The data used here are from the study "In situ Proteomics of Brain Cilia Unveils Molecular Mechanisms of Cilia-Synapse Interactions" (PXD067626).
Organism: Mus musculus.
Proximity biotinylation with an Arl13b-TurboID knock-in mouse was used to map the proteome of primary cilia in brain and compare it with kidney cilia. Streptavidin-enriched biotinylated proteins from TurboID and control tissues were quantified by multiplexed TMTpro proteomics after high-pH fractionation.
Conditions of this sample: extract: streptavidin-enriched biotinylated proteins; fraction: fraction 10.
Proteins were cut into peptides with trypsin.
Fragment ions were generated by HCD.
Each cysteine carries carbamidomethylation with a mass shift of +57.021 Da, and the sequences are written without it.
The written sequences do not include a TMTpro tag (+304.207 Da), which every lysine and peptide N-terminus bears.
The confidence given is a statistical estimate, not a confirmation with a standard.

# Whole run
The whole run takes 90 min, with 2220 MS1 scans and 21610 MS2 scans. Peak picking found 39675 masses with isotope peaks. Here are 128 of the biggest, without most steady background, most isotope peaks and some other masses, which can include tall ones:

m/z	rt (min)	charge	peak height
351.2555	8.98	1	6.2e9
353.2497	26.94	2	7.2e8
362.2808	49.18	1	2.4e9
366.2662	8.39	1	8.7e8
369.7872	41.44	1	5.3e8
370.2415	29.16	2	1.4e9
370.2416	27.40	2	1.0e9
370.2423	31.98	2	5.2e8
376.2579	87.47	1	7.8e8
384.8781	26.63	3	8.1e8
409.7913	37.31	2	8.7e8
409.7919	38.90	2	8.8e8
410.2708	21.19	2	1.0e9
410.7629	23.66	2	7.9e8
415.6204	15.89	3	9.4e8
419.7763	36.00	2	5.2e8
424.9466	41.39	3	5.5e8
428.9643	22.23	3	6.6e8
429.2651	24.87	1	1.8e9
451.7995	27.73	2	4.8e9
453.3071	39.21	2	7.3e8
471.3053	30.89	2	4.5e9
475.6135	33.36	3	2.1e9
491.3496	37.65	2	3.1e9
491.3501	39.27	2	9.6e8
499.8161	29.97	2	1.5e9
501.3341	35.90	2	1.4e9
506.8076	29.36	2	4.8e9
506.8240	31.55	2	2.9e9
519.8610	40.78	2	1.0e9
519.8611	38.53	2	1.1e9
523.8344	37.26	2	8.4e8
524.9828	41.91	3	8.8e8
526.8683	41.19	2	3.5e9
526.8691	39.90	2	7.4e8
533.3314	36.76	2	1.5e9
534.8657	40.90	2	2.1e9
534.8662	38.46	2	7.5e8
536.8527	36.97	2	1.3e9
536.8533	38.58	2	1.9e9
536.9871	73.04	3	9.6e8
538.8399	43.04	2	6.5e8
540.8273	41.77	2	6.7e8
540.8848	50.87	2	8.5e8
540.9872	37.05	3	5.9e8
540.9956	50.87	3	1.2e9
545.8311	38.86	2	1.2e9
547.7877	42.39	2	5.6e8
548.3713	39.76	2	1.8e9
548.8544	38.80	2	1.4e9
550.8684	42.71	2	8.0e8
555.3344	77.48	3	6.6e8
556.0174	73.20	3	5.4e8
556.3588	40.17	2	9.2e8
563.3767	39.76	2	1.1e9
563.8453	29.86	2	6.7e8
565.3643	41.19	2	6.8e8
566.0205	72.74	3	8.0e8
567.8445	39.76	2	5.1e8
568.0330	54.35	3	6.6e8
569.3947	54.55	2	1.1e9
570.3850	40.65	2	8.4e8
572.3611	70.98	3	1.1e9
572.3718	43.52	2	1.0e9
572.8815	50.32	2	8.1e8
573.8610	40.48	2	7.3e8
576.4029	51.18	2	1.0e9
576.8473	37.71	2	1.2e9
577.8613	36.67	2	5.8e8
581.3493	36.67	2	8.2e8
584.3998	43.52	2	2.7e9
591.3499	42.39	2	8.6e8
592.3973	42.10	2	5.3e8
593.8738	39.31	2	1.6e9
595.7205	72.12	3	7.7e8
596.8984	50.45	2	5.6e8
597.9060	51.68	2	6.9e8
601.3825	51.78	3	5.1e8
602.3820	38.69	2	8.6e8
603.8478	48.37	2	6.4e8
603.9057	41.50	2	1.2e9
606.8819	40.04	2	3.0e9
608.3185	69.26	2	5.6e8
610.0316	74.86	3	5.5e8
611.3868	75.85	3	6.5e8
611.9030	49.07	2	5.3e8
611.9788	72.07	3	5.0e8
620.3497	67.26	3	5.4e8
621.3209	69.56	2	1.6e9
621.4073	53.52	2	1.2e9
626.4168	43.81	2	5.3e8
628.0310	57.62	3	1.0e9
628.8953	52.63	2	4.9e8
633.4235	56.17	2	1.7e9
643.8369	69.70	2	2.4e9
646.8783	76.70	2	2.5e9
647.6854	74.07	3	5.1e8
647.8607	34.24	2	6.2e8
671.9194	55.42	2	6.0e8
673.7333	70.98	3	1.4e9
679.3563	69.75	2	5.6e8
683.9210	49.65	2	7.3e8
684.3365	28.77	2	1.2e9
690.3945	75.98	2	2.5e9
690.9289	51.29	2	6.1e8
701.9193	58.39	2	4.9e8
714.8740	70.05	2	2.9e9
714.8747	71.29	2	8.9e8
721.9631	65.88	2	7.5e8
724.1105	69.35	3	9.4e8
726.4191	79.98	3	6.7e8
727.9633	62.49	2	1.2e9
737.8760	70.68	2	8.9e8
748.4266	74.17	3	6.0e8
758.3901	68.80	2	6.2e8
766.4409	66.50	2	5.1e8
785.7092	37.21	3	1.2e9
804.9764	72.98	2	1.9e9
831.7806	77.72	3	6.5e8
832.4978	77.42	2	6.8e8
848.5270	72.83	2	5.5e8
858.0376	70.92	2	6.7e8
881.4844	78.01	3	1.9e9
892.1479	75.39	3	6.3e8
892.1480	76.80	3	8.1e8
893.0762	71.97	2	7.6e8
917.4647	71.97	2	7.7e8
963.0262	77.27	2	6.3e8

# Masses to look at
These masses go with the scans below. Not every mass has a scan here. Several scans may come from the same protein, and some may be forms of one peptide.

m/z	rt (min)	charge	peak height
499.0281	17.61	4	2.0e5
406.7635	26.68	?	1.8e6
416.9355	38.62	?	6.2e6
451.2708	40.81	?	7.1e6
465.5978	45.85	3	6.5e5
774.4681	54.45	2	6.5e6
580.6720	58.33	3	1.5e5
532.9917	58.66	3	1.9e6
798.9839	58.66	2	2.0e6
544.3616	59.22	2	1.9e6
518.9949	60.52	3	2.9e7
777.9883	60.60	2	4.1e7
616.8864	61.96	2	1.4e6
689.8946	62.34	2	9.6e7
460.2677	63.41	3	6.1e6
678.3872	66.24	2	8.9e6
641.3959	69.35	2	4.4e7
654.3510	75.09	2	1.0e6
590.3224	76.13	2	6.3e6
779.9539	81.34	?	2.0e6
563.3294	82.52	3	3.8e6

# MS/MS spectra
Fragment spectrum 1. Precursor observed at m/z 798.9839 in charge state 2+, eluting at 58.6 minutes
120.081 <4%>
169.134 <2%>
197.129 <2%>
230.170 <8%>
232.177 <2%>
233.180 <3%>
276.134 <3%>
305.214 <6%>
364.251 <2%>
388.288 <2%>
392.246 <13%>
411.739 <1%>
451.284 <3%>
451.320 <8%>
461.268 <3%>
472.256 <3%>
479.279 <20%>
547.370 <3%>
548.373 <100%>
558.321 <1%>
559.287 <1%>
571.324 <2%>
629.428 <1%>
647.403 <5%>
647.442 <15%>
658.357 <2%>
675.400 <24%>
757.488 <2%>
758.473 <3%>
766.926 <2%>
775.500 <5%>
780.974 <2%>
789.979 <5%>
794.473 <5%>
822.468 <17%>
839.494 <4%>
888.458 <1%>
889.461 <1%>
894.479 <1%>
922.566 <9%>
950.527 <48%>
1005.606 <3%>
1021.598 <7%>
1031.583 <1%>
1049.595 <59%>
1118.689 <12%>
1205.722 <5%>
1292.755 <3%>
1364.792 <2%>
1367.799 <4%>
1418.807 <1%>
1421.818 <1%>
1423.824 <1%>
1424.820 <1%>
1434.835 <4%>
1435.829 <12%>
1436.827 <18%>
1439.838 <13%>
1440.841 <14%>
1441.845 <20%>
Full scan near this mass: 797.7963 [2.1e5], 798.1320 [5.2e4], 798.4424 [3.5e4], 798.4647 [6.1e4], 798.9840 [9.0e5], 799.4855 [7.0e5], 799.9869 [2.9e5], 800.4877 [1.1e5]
Ranking:
1. SSPVFQVPK (99%)
Labelled peaks: y1 at 451.32 | y2 at 548.37 | y3 at 647.44 | y4 at 775.50 | y5 at 922.57 | y7 at 1118.69 | y8 at 1205.72 | b1 at 392.25 | b2 at 479.28 | b4 at 675.40 | b5 at 822.47 | b6 at 950.53 | b7 at 1049.60 | y3-H2O at 629.43 | y4-H2O at 757.49 | y4-NH3 at 758.47 | b2-H2O at 461.27 | b3-H2O at 558.32 | b7-H2O at 1031.58 | a1 at 364.25 | a2 at 451.28 | a4 at 647.40 | a5 at 794.47 | a7 at 1021.60 | p-H2O^2 at 789.98 | internal PV-CO at 169.13 | internal PV at 197.13 | internal FQ at 276.13 | internal PVFQ at 472.26 | internal PVFQV at 571.32 | F immonium at 120.08 | tag ion at 305.21

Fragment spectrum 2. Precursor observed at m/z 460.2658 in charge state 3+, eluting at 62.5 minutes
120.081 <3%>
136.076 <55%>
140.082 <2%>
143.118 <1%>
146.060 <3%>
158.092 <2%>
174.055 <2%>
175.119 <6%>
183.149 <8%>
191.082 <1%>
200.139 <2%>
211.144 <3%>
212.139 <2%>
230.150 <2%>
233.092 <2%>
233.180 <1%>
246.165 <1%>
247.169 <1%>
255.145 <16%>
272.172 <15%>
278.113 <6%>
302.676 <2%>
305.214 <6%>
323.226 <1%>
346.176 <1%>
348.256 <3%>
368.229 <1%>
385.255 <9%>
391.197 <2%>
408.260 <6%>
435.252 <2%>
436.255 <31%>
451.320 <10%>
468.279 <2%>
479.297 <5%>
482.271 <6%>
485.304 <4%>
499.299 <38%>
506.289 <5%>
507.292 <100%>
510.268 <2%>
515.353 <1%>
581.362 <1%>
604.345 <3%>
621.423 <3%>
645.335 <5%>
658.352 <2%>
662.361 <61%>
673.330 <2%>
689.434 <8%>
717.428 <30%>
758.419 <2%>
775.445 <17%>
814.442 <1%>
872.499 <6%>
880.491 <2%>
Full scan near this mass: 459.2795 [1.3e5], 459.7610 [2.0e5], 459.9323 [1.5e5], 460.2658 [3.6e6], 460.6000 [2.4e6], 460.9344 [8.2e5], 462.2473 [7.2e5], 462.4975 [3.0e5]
Ranking:
1. MAPLYNLPR (99%)
Labelled peaks: y1 at 175.12 | y2 at 272.17 | y3 at 385.26 | y4 at 499.30 | y5 at 662.36 | y6 at 775.45 | y7 at 872.50 | b1 at 436.26 | b2 at 507.29 | b3 at 604.35 | b4 at 717.43 | b5 at 880.49 | y1-NH3 at 158.09 | y2-NH3 at 255.15 | y3-NH3 at 368.23 | y4-NH3 at 482.27 | y5-NH3 at 645.34 | y6-NH3 at 758.42 | a1 at 408.26 | a2 at 479.30 | a4 at 689.43 | internal PL-CO at 183.15 | internal PL at 211.14 | internal YN at 278.11 | internal LYN at 391.20 | Y immonium at 136.08 | tag ion at 305.21

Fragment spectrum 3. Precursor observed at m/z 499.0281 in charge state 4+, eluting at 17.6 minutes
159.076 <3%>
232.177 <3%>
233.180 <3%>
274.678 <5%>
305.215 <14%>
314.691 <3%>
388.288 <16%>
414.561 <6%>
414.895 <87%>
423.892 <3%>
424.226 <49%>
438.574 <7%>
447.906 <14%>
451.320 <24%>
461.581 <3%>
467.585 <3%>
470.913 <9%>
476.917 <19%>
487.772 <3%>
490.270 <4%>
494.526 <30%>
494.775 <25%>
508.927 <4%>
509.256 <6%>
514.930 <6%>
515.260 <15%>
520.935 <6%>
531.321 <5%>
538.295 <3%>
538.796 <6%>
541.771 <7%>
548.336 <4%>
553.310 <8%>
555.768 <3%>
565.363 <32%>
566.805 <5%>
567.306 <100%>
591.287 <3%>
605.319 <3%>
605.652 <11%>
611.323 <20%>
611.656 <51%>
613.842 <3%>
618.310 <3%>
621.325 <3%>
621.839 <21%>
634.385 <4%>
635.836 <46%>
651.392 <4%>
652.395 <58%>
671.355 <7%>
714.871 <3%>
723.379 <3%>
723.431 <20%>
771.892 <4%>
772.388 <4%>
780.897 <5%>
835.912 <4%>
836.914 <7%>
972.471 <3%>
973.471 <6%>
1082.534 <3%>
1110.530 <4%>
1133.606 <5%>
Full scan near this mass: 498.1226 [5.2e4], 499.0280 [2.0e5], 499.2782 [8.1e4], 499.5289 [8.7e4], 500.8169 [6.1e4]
Ranking:
1. SRPLCTGGHASNK (99%)
Labelled peaks: y1 at 451.32 | y2 at 565.36 | y3 at 652.40 | y4 at 723.43 | y7^2 at 487.77 | y8^2 at 538.30 | y9^2 at 618.31 | y11^2 at 723.38 | b2^2 at 274.68 | b7^2 at 538.80 | b8 at 1133.61 | b8^2 at 567.31 | b9^2 at 635.84 | b9^3 at 424.23 | b10^2 at 671.36 | b10^3 at 447.91 | b11^2 at 714.87 | b11^3 at 476.92 | b12^2 at 771.89 | b12^3 at 514.93 | y2-NH3 at 548.34 | y3-H2O at 634.39 | b2-NH3 at 531.32 | b3-NH3^2 at 314.69 | p-H2O^4 at 494.53 | p-NH3^4 at 494.78 | internal TG at 159.08 | tag ion at 305.22 | b12^2 M+1 at 772.39

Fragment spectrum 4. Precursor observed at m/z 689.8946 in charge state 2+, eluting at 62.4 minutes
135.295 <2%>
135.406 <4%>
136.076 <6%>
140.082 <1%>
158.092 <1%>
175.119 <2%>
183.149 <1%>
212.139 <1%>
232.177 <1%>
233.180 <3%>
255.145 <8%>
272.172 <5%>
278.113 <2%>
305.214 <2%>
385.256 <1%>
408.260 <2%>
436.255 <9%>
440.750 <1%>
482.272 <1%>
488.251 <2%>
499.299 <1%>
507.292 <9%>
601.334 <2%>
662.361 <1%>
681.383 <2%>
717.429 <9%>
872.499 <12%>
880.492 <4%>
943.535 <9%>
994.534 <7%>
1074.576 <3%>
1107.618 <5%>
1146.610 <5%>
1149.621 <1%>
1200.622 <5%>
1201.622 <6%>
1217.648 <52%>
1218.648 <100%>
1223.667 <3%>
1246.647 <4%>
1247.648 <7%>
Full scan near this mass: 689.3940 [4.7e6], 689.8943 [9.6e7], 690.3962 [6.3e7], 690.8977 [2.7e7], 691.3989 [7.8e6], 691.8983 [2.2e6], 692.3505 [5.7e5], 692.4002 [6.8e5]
The same neutral mass as scan 2, in a different charge state and at about the same time. The peaks in common include that scan's b4, b5, y1, y2, y3, y4, y5 and y7.
Ranking:
1. MAPLYNLPR (99%)
Labelled peaks: y1 at 175.12 | y2 at 272.17 | y3 at 385.26 | y4 at 499.30 | y5 at 662.36 | y7 at 872.50 | y8 at 943.54 | b1 at 436.26 | b2 at 507.29 | b4 at 717.43 | b5 at 880.49 | b6 at 994.53 | b7 at 1107.62 | y1-NH3 at 158.09 | y2-NH3 at 255.15 | y4-NH3 at 482.27 | a1 at 408.26 | p-NH3^2 at 681.38 | internal PLYN at 488.25 | internal PLYNL at 601.33 | Y immonium at 136.08 | tag ion at 305.21

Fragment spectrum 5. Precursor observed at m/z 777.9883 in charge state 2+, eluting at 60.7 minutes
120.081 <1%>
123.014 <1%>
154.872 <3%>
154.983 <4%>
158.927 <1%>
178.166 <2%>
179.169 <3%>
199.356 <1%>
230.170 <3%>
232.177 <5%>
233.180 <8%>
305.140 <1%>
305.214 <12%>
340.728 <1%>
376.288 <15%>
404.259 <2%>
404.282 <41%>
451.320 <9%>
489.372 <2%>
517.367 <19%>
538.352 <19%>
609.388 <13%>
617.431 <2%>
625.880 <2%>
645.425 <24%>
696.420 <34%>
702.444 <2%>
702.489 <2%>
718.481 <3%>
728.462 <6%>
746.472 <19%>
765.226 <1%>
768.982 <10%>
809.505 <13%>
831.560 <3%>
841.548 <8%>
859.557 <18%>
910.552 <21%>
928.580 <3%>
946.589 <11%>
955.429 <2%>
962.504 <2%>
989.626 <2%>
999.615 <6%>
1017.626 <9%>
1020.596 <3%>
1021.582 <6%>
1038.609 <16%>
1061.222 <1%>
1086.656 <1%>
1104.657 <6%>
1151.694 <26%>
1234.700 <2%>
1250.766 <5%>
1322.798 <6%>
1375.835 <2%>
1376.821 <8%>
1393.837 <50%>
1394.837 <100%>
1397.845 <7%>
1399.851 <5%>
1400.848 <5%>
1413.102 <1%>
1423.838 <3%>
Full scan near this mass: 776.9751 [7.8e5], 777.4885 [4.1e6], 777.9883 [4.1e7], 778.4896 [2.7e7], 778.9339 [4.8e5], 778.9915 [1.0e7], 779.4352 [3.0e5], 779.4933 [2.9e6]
Ranking:
1. VLQTISASK (99%)
Labelled peaks: y1 at 451.32 | y2 at 538.35 | y3 at 609.39 | y4 at 696.42 | y5 at 809.51 | y6 at 910.55 | y7 at 1038.61 | y8 at 1151.69 | b1 at 404.28 | b2 at 517.37 | b3 at 645.43 | b4 at 746.47 | b5 at 859.56 | b6 at 946.59 | b7 at 1017.63 | b8 at 1104.66 | y7-H2O at 1020.60 | y7-NH3 at 1021.58 | b4-H2O at 728.46 | b5-H2O at 841.55 | b6-H2O at 928.58 | b7-H2O at 999.62 | b8-H2O at 1086.66 | a1 at 376.29 | a2 at 489.37 | a3 at 617.43 | a4 at 718.48 | a5 at 831.56 | a7 at 989.63 | p-H2O^2 at 768.98 | tag ion at 305.21

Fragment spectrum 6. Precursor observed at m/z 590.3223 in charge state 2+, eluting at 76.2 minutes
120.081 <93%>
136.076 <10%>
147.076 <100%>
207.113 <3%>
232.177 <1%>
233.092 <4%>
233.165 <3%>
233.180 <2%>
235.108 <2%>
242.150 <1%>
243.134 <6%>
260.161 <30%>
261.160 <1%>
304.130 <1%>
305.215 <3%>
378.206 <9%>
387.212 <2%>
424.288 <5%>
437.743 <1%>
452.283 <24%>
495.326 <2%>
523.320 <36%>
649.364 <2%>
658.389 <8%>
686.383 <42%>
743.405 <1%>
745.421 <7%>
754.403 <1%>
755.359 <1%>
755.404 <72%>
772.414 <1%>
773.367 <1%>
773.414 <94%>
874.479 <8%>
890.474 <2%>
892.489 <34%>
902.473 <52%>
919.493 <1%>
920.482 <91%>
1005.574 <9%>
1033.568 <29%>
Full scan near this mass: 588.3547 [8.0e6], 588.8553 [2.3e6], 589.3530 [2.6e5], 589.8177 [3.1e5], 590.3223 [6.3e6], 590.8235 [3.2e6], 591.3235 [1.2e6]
Ranking:
1. FAYSFLQ (99%)
Labelled peaks: y1 at 147.08 | y2 at 260.16 | b1 at 452.28 | b2 at 523.32 | b3 at 686.38 | b4 at 773.41 | b5 at 920.48 | b6 at 1033.57 | y2-H2O at 242.15 | y2-NH3 at 243.13 | b4-H2O at 755.40 | b5-H2O at 902.47 | a1 at 424.29 | a2 at 495.33 | a3 at 658.39 | a4 at 745.42 | a5 at 892.49 | a6 at 1005.57 | internal AY-CO at 207.11 | internal FL-CO at 233.17 | internal AY at 235.11 | internal FL at 261.16 | F immonium at 120.08 | Y immonium at 136.08 | tag ion at 305.22

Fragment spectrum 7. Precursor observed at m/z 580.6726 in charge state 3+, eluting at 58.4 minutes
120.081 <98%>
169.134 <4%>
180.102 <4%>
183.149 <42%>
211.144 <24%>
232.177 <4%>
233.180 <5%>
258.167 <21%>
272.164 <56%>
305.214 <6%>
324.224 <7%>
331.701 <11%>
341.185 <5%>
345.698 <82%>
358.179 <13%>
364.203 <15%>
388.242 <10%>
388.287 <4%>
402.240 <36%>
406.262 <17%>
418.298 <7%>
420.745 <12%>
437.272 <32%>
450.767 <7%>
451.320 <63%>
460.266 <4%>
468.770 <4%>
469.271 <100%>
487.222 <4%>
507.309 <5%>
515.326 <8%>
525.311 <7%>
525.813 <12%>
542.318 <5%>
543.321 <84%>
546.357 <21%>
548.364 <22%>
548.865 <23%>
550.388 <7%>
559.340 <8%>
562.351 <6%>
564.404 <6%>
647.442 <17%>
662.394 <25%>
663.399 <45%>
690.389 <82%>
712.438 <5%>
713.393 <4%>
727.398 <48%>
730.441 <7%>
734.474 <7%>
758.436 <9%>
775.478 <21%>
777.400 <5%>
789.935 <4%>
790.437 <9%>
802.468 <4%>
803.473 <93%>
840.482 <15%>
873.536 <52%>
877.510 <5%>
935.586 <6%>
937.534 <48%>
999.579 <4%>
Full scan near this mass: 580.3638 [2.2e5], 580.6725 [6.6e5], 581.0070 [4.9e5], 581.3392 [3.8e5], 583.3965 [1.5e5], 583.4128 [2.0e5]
Ranking:
1. THFLPLM(+15.99)EK (99%)
Labelled peaks: y1 at 451.32 | y3 at 727.40 | y3^2 at 364.20 | y4 at 840.48 | y4^2 at 420.75 | y5 at 937.53 | y5^2 at 469.27 | y6^2 at 525.81 | b1 at 406.26 | b2 at 543.32 | b2^2 at 272.16 | b3 at 690.39 | b3^2 at 345.70 | b4 at 803.47 | b4^2 at 402.24 | b5^2 at 450.77 | b6^2 at 507.31 | y2-H2O at 562.35 | y3-CH4SO at 663.40 | y5-CH4SO at 873.54 | y5-CH4SO^2 at 437.27 | y5-H2O^2 at 460.27 | b2-H2O at 525.31 | a2 at 515.33 | a3 at 662.39 | a4 at 775.48 | p-CH4SO^3 at 559.34 | internal LP-CO at 183.15 | internal LP at 211.14 | internal PLM(+15.99) at 358.18 | internal PLM(+15.99)E at 487.22 | F immonium at 120.08 | tag ion at 305.21

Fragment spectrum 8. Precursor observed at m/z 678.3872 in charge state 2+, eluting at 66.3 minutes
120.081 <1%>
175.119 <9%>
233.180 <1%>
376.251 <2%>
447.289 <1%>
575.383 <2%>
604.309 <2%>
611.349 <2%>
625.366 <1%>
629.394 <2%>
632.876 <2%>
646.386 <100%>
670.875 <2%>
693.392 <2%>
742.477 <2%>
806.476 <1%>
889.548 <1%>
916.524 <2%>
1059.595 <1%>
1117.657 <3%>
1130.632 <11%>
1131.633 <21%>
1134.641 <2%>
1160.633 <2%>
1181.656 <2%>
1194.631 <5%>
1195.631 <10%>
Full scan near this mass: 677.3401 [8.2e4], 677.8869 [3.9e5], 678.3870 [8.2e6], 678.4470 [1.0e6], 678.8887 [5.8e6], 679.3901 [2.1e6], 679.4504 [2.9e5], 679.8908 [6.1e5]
Ranking:
1. AAM(+15.99)VLFLDR (90%)
Labelled peaks: y1 at 175.12 | b1 at 376.25 | b2 at 447.29 | b4 at 693.39 | b5 at 806.48 | b8 at 1181.66 | y8-CH4SO at 916.52 | b4-CH4SO at 629.39 | b5-CH4SO at 742.48 | b6-CH4SO at 889.55 | b8-CH4SO at 1117.66 | p-CH4SO^2 at 646.39 | F immonium at 120.08

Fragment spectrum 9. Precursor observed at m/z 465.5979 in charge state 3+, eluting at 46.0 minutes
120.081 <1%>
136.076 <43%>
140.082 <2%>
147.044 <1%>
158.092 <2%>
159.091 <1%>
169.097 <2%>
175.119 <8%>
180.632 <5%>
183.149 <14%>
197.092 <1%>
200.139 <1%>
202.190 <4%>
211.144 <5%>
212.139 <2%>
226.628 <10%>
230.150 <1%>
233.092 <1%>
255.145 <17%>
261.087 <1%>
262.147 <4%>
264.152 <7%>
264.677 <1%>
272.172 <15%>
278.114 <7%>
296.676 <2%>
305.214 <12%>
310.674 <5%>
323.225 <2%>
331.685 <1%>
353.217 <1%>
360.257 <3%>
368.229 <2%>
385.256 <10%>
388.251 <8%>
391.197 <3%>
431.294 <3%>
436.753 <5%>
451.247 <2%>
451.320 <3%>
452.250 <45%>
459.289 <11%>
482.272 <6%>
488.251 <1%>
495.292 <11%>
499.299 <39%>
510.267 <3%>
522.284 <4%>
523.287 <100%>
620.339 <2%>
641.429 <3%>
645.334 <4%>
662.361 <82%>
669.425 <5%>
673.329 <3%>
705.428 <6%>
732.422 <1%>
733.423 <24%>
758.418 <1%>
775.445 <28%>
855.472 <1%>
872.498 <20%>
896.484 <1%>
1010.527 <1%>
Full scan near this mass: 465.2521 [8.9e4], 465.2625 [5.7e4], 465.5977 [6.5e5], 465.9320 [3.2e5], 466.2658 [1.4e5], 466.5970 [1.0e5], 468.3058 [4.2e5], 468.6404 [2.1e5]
Relative to scan 2, the neutral mass is about 16.00 Da heavier. Shared peaks include that scan's y1, y2, y3, y4, y5, y6 and y7. Moved by the same mass: that scan's b1 to 452.25, b2 to 523.29, b3 to 620.34, b4 to 733.42, b5 to 896.48.
Ranking:
1. M(+15.99)APLYNLPR (99%)
Labelled peaks: y1 at 175.12 | y2 at 272.17 | y3 at 385.26 | y4 at 499.30 | y5 at 662.36 | y5^2 at 331.69 | y6 at 775.45 | y7 at 872.50 | y7^2 at 436.75 | b1 at 452.25 | b2 at 523.29 | b3 at 620.34 | b4 at 733.42 | b5 at 896.48 | b6 at 1010.53 | y1-NH3 at 158.09 | y2-NH3 at 255.15 | y3-NH3 at 368.23 | y4-NH3 at 482.27 | y5-NH3 at 645.33 | y6-NH3 at 758.42 | y7-NH3 at 855.47 | b2-CH4SO at 459.29 | b4-CH4SO at 669.43 | a2 at 495.29 | a4 at 705.43 | internal AP at 169.10 | internal PL-CO at 183.15 | internal PL at 211.14 | internal YN at 278.11 | internal LYN at 391.20 | internal PLYN at 488.25 | Y immonium at 136.08 | tag ion at 305.21

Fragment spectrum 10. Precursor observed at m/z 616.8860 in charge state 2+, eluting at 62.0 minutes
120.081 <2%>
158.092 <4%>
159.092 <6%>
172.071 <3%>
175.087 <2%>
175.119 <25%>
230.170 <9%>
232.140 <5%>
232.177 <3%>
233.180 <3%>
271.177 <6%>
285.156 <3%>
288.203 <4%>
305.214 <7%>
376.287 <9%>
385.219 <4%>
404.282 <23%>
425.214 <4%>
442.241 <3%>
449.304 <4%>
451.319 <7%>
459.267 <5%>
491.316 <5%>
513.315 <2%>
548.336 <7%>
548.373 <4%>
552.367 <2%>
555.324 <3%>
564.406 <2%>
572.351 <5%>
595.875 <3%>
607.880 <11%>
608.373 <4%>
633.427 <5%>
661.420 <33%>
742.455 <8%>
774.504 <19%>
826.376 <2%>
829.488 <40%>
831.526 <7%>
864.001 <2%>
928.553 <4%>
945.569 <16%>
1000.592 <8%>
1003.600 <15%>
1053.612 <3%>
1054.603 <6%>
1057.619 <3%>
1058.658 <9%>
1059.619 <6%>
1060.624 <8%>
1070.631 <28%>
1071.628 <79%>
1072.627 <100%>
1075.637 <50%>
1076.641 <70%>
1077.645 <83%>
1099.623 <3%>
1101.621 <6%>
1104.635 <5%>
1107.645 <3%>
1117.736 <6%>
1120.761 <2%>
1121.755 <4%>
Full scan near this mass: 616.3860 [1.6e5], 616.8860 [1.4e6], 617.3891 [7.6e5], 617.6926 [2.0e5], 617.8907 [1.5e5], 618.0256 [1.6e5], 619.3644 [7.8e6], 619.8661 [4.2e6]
Ranking:
1. VSGIIGNLR (99%)
Labelled peaks: y1 at 175.12 | y2 at 288.20 | y4 at 459.27 | y5 at 572.35 | y7 at 742.46 | y8 at 829.49 | b1 at 404.28 | b2 at 491.32 | b3 at 548.34 | b4 at 661.42 | b5 at 774.50 | b6 at 831.53 | b7 at 945.57 | b8 at 1058.66 | y1-NH3 at 158.09 | y2-NH3 at 271.18 | y3-NH3 at 385.22 | y4-NH3 at 442.24 | y5-NH3 at 555.32 | a1 at 376.29 | a4 at 633.43 | p-H2O^2 at 607.88 | p-NH3^2 at 608.37 | internal IGN at 285.16 | tag ion at 305.21

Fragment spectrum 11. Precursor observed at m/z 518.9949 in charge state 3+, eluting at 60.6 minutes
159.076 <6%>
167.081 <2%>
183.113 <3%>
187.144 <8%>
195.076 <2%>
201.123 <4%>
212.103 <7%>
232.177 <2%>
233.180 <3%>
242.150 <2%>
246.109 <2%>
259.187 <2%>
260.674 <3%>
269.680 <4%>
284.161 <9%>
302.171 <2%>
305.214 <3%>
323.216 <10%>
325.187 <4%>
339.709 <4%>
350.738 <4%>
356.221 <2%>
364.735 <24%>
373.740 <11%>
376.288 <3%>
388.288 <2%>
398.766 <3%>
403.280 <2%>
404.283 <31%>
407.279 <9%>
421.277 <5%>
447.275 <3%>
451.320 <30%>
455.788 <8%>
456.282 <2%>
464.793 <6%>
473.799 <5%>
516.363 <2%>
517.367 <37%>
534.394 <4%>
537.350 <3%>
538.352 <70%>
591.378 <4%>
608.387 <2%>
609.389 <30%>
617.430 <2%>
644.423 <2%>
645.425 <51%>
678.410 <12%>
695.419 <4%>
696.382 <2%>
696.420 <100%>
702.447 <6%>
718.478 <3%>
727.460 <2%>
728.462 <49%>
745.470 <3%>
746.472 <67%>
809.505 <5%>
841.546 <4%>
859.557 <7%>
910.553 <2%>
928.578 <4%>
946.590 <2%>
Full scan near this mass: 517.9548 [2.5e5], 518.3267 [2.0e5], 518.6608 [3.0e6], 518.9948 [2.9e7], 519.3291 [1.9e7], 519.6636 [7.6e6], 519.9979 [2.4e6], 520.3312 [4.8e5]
Same neutral mass as scan 5, in a different charge state and at about the same time. Recurring here: that scan's b5, b6, y1, y2, y3, y4, y5 and y6.
Ranking:
1. VLQTISASK (99%)
Labelled peaks: y1 at 451.32 | y2 at 538.35 | y2^2 at 269.68 | y3 at 609.39 | y4 at 696.42 | y5 at 809.51 | y6 at 910.55 | b1 at 404.28 | b2 at 517.37 | b3 at 645.43 | b4 at 746.47 | b5 at 859.56 | b6 at 946.59 | y2-H2O^2 at 260.67 | y3-H2O at 591.38 | y4-H2O at 678.41 | y4-H2O^2 at 339.71 | b4-H2O at 728.46 | b5-H2O at 841.55 | b6-H2O at 928.58 | a1 at 376.29 | a3 at 617.43 | a4 at 718.48 | internal SA at 159.08 | internal IS-H2O at 183.11 | internal IS at 201.12 | internal LQ at 242.15 | internal SAS at 246.11 | internal TIS-H2O at 284.16 | internal TIS at 302.17 | internal LQTI at 456.28 | tag ion at 305.21

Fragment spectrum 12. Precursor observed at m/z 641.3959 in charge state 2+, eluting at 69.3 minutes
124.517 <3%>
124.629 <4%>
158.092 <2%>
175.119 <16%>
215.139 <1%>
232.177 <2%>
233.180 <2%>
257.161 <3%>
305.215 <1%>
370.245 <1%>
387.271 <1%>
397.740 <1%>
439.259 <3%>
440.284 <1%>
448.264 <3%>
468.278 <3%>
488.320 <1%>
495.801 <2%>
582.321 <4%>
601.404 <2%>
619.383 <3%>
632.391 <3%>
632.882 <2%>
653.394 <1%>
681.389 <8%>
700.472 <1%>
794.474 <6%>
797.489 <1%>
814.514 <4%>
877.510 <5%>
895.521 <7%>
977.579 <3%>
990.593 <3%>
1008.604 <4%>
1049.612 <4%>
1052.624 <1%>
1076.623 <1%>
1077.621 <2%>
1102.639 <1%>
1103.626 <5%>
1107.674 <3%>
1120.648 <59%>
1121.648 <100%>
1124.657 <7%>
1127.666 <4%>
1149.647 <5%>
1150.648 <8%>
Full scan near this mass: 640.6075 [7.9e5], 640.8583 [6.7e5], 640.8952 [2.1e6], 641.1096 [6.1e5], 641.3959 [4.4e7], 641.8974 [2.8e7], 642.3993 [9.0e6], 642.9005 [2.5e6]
Ranking:
1. YNVLTLVR (99%)
Labelled peaks: y1 at 175.12 | y3 at 387.27 | y4 at 488.32 | y5 at 601.40 | y6 at 700.47 | y7 at 814.51 | b1 at 468.28 | b2 at 582.32 | b3 at 681.39 | b4 at 794.47 | b5 at 895.52 | b6 at 1008.60 | b7 at 1107.67 | y1-NH3 at 158.09 | y2-NH3 at 257.16 | y3-NH3 at 370.25 | y7-NH3 at 797.49 | b5-H2O at 877.51 | b6-H2O at 990.59 | a1 at 440.28 | a3 at 653.39 | p-H2O^2 at 632.39 | p-NH3^2 at 632.88 | tag ion at 305.22

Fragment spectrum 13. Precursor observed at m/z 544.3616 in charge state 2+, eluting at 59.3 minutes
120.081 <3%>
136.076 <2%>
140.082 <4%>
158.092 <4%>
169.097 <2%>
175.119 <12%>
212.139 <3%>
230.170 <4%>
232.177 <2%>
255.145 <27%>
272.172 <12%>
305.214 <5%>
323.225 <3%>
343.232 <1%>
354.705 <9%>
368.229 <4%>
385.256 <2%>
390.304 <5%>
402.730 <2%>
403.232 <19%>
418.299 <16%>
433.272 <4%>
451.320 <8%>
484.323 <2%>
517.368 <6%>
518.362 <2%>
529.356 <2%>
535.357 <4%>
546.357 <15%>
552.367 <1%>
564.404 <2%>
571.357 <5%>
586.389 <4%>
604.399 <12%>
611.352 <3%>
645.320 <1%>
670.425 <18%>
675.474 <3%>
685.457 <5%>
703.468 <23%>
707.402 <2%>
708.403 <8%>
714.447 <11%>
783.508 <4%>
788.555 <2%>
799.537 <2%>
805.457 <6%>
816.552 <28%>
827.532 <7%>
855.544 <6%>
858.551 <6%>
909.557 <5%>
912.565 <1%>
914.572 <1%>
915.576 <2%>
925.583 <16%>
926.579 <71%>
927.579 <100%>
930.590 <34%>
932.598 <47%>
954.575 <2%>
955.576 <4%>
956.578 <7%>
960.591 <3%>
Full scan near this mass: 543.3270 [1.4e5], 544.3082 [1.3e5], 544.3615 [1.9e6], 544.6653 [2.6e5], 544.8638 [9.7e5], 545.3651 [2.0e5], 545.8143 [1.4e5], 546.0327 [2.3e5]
Ranking:
1. IVSVLPR (99%)
Labelled peaks: y1 at 175.12 | y2 at 272.17 | y3 at 385.26 | y4 at 484.32 | y5 at 571.36 | y6 at 670.43 | b1 at 418.30 | b2 at 517.37 | b3 at 604.40 | b4 at 703.47 | b5 at 816.55 | y1-NH3 at 158.09 | y2-NH3 at 255.15 | y3-NH3 at 368.23 | b3-H2O at 586.39 | b4-H2O at 685.46 | a1 at 390.30 | a4 at 675.47 | a5 at 788.56 | p-H2O^2 at 535.36 | tag ion at 305.21

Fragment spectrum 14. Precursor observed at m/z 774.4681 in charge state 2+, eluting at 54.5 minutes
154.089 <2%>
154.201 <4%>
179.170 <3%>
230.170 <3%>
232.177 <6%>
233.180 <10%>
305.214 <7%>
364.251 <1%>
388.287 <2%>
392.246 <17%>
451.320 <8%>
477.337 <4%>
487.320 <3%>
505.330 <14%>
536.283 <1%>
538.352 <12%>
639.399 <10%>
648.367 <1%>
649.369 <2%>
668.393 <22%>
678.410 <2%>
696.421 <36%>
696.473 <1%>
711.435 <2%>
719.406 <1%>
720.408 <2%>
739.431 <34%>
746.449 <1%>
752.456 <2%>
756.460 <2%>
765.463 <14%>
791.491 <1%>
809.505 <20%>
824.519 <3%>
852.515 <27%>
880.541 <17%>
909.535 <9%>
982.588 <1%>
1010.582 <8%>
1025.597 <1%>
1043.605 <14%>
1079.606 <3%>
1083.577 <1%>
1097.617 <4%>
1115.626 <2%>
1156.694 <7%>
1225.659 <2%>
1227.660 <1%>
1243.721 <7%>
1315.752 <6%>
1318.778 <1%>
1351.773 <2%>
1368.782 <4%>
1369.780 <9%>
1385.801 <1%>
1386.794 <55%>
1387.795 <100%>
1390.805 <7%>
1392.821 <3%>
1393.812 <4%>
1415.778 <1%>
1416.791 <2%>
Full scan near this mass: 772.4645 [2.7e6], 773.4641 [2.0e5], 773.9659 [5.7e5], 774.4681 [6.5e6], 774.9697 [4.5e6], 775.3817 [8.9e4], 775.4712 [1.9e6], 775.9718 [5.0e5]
Ranking:
1. SLYALGTSK (99%)
Labelled peaks: y1 at 451.32 | y2 at 538.35 | y3 at 639.40 | y4 at 696.42 | y5 at 809.51 | y6 at 880.54 | y7 at 1043.61 | y8 at 1156.69 | b1 at 392.25 | b2 at 505.33 | b3 at 668.39 | b4 at 739.43 | b5 at 852.52 | b6 at 909.54 | b7 at 1010.58 | b8 at 1097.62 | y4-H2O at 678.41 | y5-H2O at 791.49 | y7-H2O at 1025.60 | b2-H2O at 487.32 | b8-H2O at 1079.61 | a1 at 364.25 | a2 at 477.34 | a4 at 711.44 | a5 at 824.52 | a7 at 982.59 | p-H2O^2 at 765.46 | tag ion at 305.21

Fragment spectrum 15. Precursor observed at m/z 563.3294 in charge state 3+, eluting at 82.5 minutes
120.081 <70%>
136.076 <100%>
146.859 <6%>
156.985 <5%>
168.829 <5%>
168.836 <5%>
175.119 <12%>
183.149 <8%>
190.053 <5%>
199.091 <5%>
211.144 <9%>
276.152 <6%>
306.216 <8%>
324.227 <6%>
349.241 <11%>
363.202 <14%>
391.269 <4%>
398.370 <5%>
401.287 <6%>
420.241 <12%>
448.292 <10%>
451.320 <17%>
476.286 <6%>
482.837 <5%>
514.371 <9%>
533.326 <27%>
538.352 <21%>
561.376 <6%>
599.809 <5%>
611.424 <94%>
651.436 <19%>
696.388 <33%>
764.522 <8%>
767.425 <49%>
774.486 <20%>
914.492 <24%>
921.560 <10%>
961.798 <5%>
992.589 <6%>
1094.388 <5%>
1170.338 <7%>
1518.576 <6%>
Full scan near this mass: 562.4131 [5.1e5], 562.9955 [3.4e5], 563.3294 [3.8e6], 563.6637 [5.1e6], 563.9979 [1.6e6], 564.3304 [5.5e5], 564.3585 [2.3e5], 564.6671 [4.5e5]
Ranking:
1. DLYAFYPLLIR (99%)
Labelled peaks: y1 at 175.12 | y3 at 401.29 | y4 at 514.37 | y5 at 611.42 | y5^2 at 306.22 | y6 at 774.49 | y7 at 921.56 | y8 at 992.59 | b1 at 420.24 | b2 at 533.33 | b3 at 696.39 | b4 at 767.43 | b5 at 914.49 | internal PL-CO at 183.15 | internal PL at 211.14 | internal PLL at 324.23 | F immonium at 120.08 | Y immonium at 136.08

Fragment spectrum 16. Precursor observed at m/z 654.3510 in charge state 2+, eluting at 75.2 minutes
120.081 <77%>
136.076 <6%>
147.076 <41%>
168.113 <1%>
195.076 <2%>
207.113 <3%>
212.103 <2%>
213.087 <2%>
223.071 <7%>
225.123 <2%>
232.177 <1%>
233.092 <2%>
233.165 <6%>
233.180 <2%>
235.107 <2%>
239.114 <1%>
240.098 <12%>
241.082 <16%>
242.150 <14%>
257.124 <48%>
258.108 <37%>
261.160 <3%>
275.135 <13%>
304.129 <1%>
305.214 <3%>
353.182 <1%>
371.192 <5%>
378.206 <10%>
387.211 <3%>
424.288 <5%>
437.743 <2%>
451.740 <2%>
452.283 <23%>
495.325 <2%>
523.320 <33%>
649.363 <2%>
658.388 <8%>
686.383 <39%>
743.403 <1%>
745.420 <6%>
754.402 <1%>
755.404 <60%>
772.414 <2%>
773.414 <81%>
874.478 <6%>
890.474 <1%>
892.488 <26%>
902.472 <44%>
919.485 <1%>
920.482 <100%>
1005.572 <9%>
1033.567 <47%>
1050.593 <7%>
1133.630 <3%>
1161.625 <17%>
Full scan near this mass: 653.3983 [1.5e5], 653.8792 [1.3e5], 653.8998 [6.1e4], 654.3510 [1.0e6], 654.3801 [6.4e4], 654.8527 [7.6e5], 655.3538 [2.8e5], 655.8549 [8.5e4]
Against scan 6, this peptide measures about 128.06 Da heavier. Shared peaks include scan 6's b1, b2, b3, b4, b5, b6 and y1.
Ranking:
1. FAYSFLQQ (99%)
Labelled peaks: y1 at 147.08 | y2 at 275.14 | b1 at 452.28 | b2 at 523.32 | b3 at 686.38 | b4 at 773.41 | b5 at 920.48 | b6 at 1033.57 | b7 at 1161.63 | y2-H2O at 257.12 | y2-NH3 at 258.11 | y3-NH3 at 371.19 | b4-H2O at 755.40 | b5-H2O at 902.47 | a1 at 424.29 | a2 at 495.33 | a3 at 658.39 | a4 at 745.42 | a5 at 892.49 | a6 at 1005.57 | a7 at 1133.63 | internal AY-CO at 207.11 | internal FL-CO at 233.17 | internal AY at 235.11 | internal LQ at 242.15 | internal FL at 261.16 | F immonium at 120.08 | Y immonium at 136.08 | tag ion at 305.21

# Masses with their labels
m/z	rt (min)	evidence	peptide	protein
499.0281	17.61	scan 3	SRPLCTGGHASNK	Ryr2
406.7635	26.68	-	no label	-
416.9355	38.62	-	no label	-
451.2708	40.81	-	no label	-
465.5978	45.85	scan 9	M(+15.99)APLYNLPR	Ryr2 (or a close relative)
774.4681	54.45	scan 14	SLYALGTSK	Ryr2
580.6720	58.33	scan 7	THFLPLM(+15.99)EK	Ryr2
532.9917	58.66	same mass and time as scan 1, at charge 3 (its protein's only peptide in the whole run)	SSPVFQVPK	Predicted gene, 56451 (A0A338P6I9) (rests on one peptide)
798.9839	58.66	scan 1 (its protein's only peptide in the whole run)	SSPVFQVPK	Predicted gene, 56451 (A0A338P6I9) (rests on one peptide)
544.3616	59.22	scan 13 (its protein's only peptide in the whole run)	IVSVLPR	Ccdc93 (rests on one peptide)
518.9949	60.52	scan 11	VLQTISASK	Ryr2
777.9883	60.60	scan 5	VLQTISASK	Ryr2
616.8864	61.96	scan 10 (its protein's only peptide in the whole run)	VSGIIGNLR	Snap25 (rests on one peptide)
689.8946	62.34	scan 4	MAPLYNLPR	Ryr2 (or a close relative)
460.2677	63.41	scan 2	MAPLYNLPR	Ryr2 (or a close relative)
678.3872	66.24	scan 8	AAM(+15.99)VLFLDR	Ryr2
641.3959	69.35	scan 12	YNVLTLVR	Ryr2
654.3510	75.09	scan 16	FAYSFLQQ	Ryr2
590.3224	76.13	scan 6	FAYSFLQ	Ryr2
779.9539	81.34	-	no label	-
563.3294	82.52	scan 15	DLYAFYPLLIR	Ryr2

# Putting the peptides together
- Scans 2, 3, 4, 5, 6, 7, 8, 9, 11, 12, 14, 15 and 16: 10 peptides of Ryanodine receptor 2 (Ryr2, E9Q401). These scans cover residues 2465-2473, 2920-2927, 2986-2998, 3135-3143, 3316-3324, 3364-3374, 3604-3612, 3739-3747 and 4249-4256 of its 4966 residues. 1 of the peptides could also come from a close relative.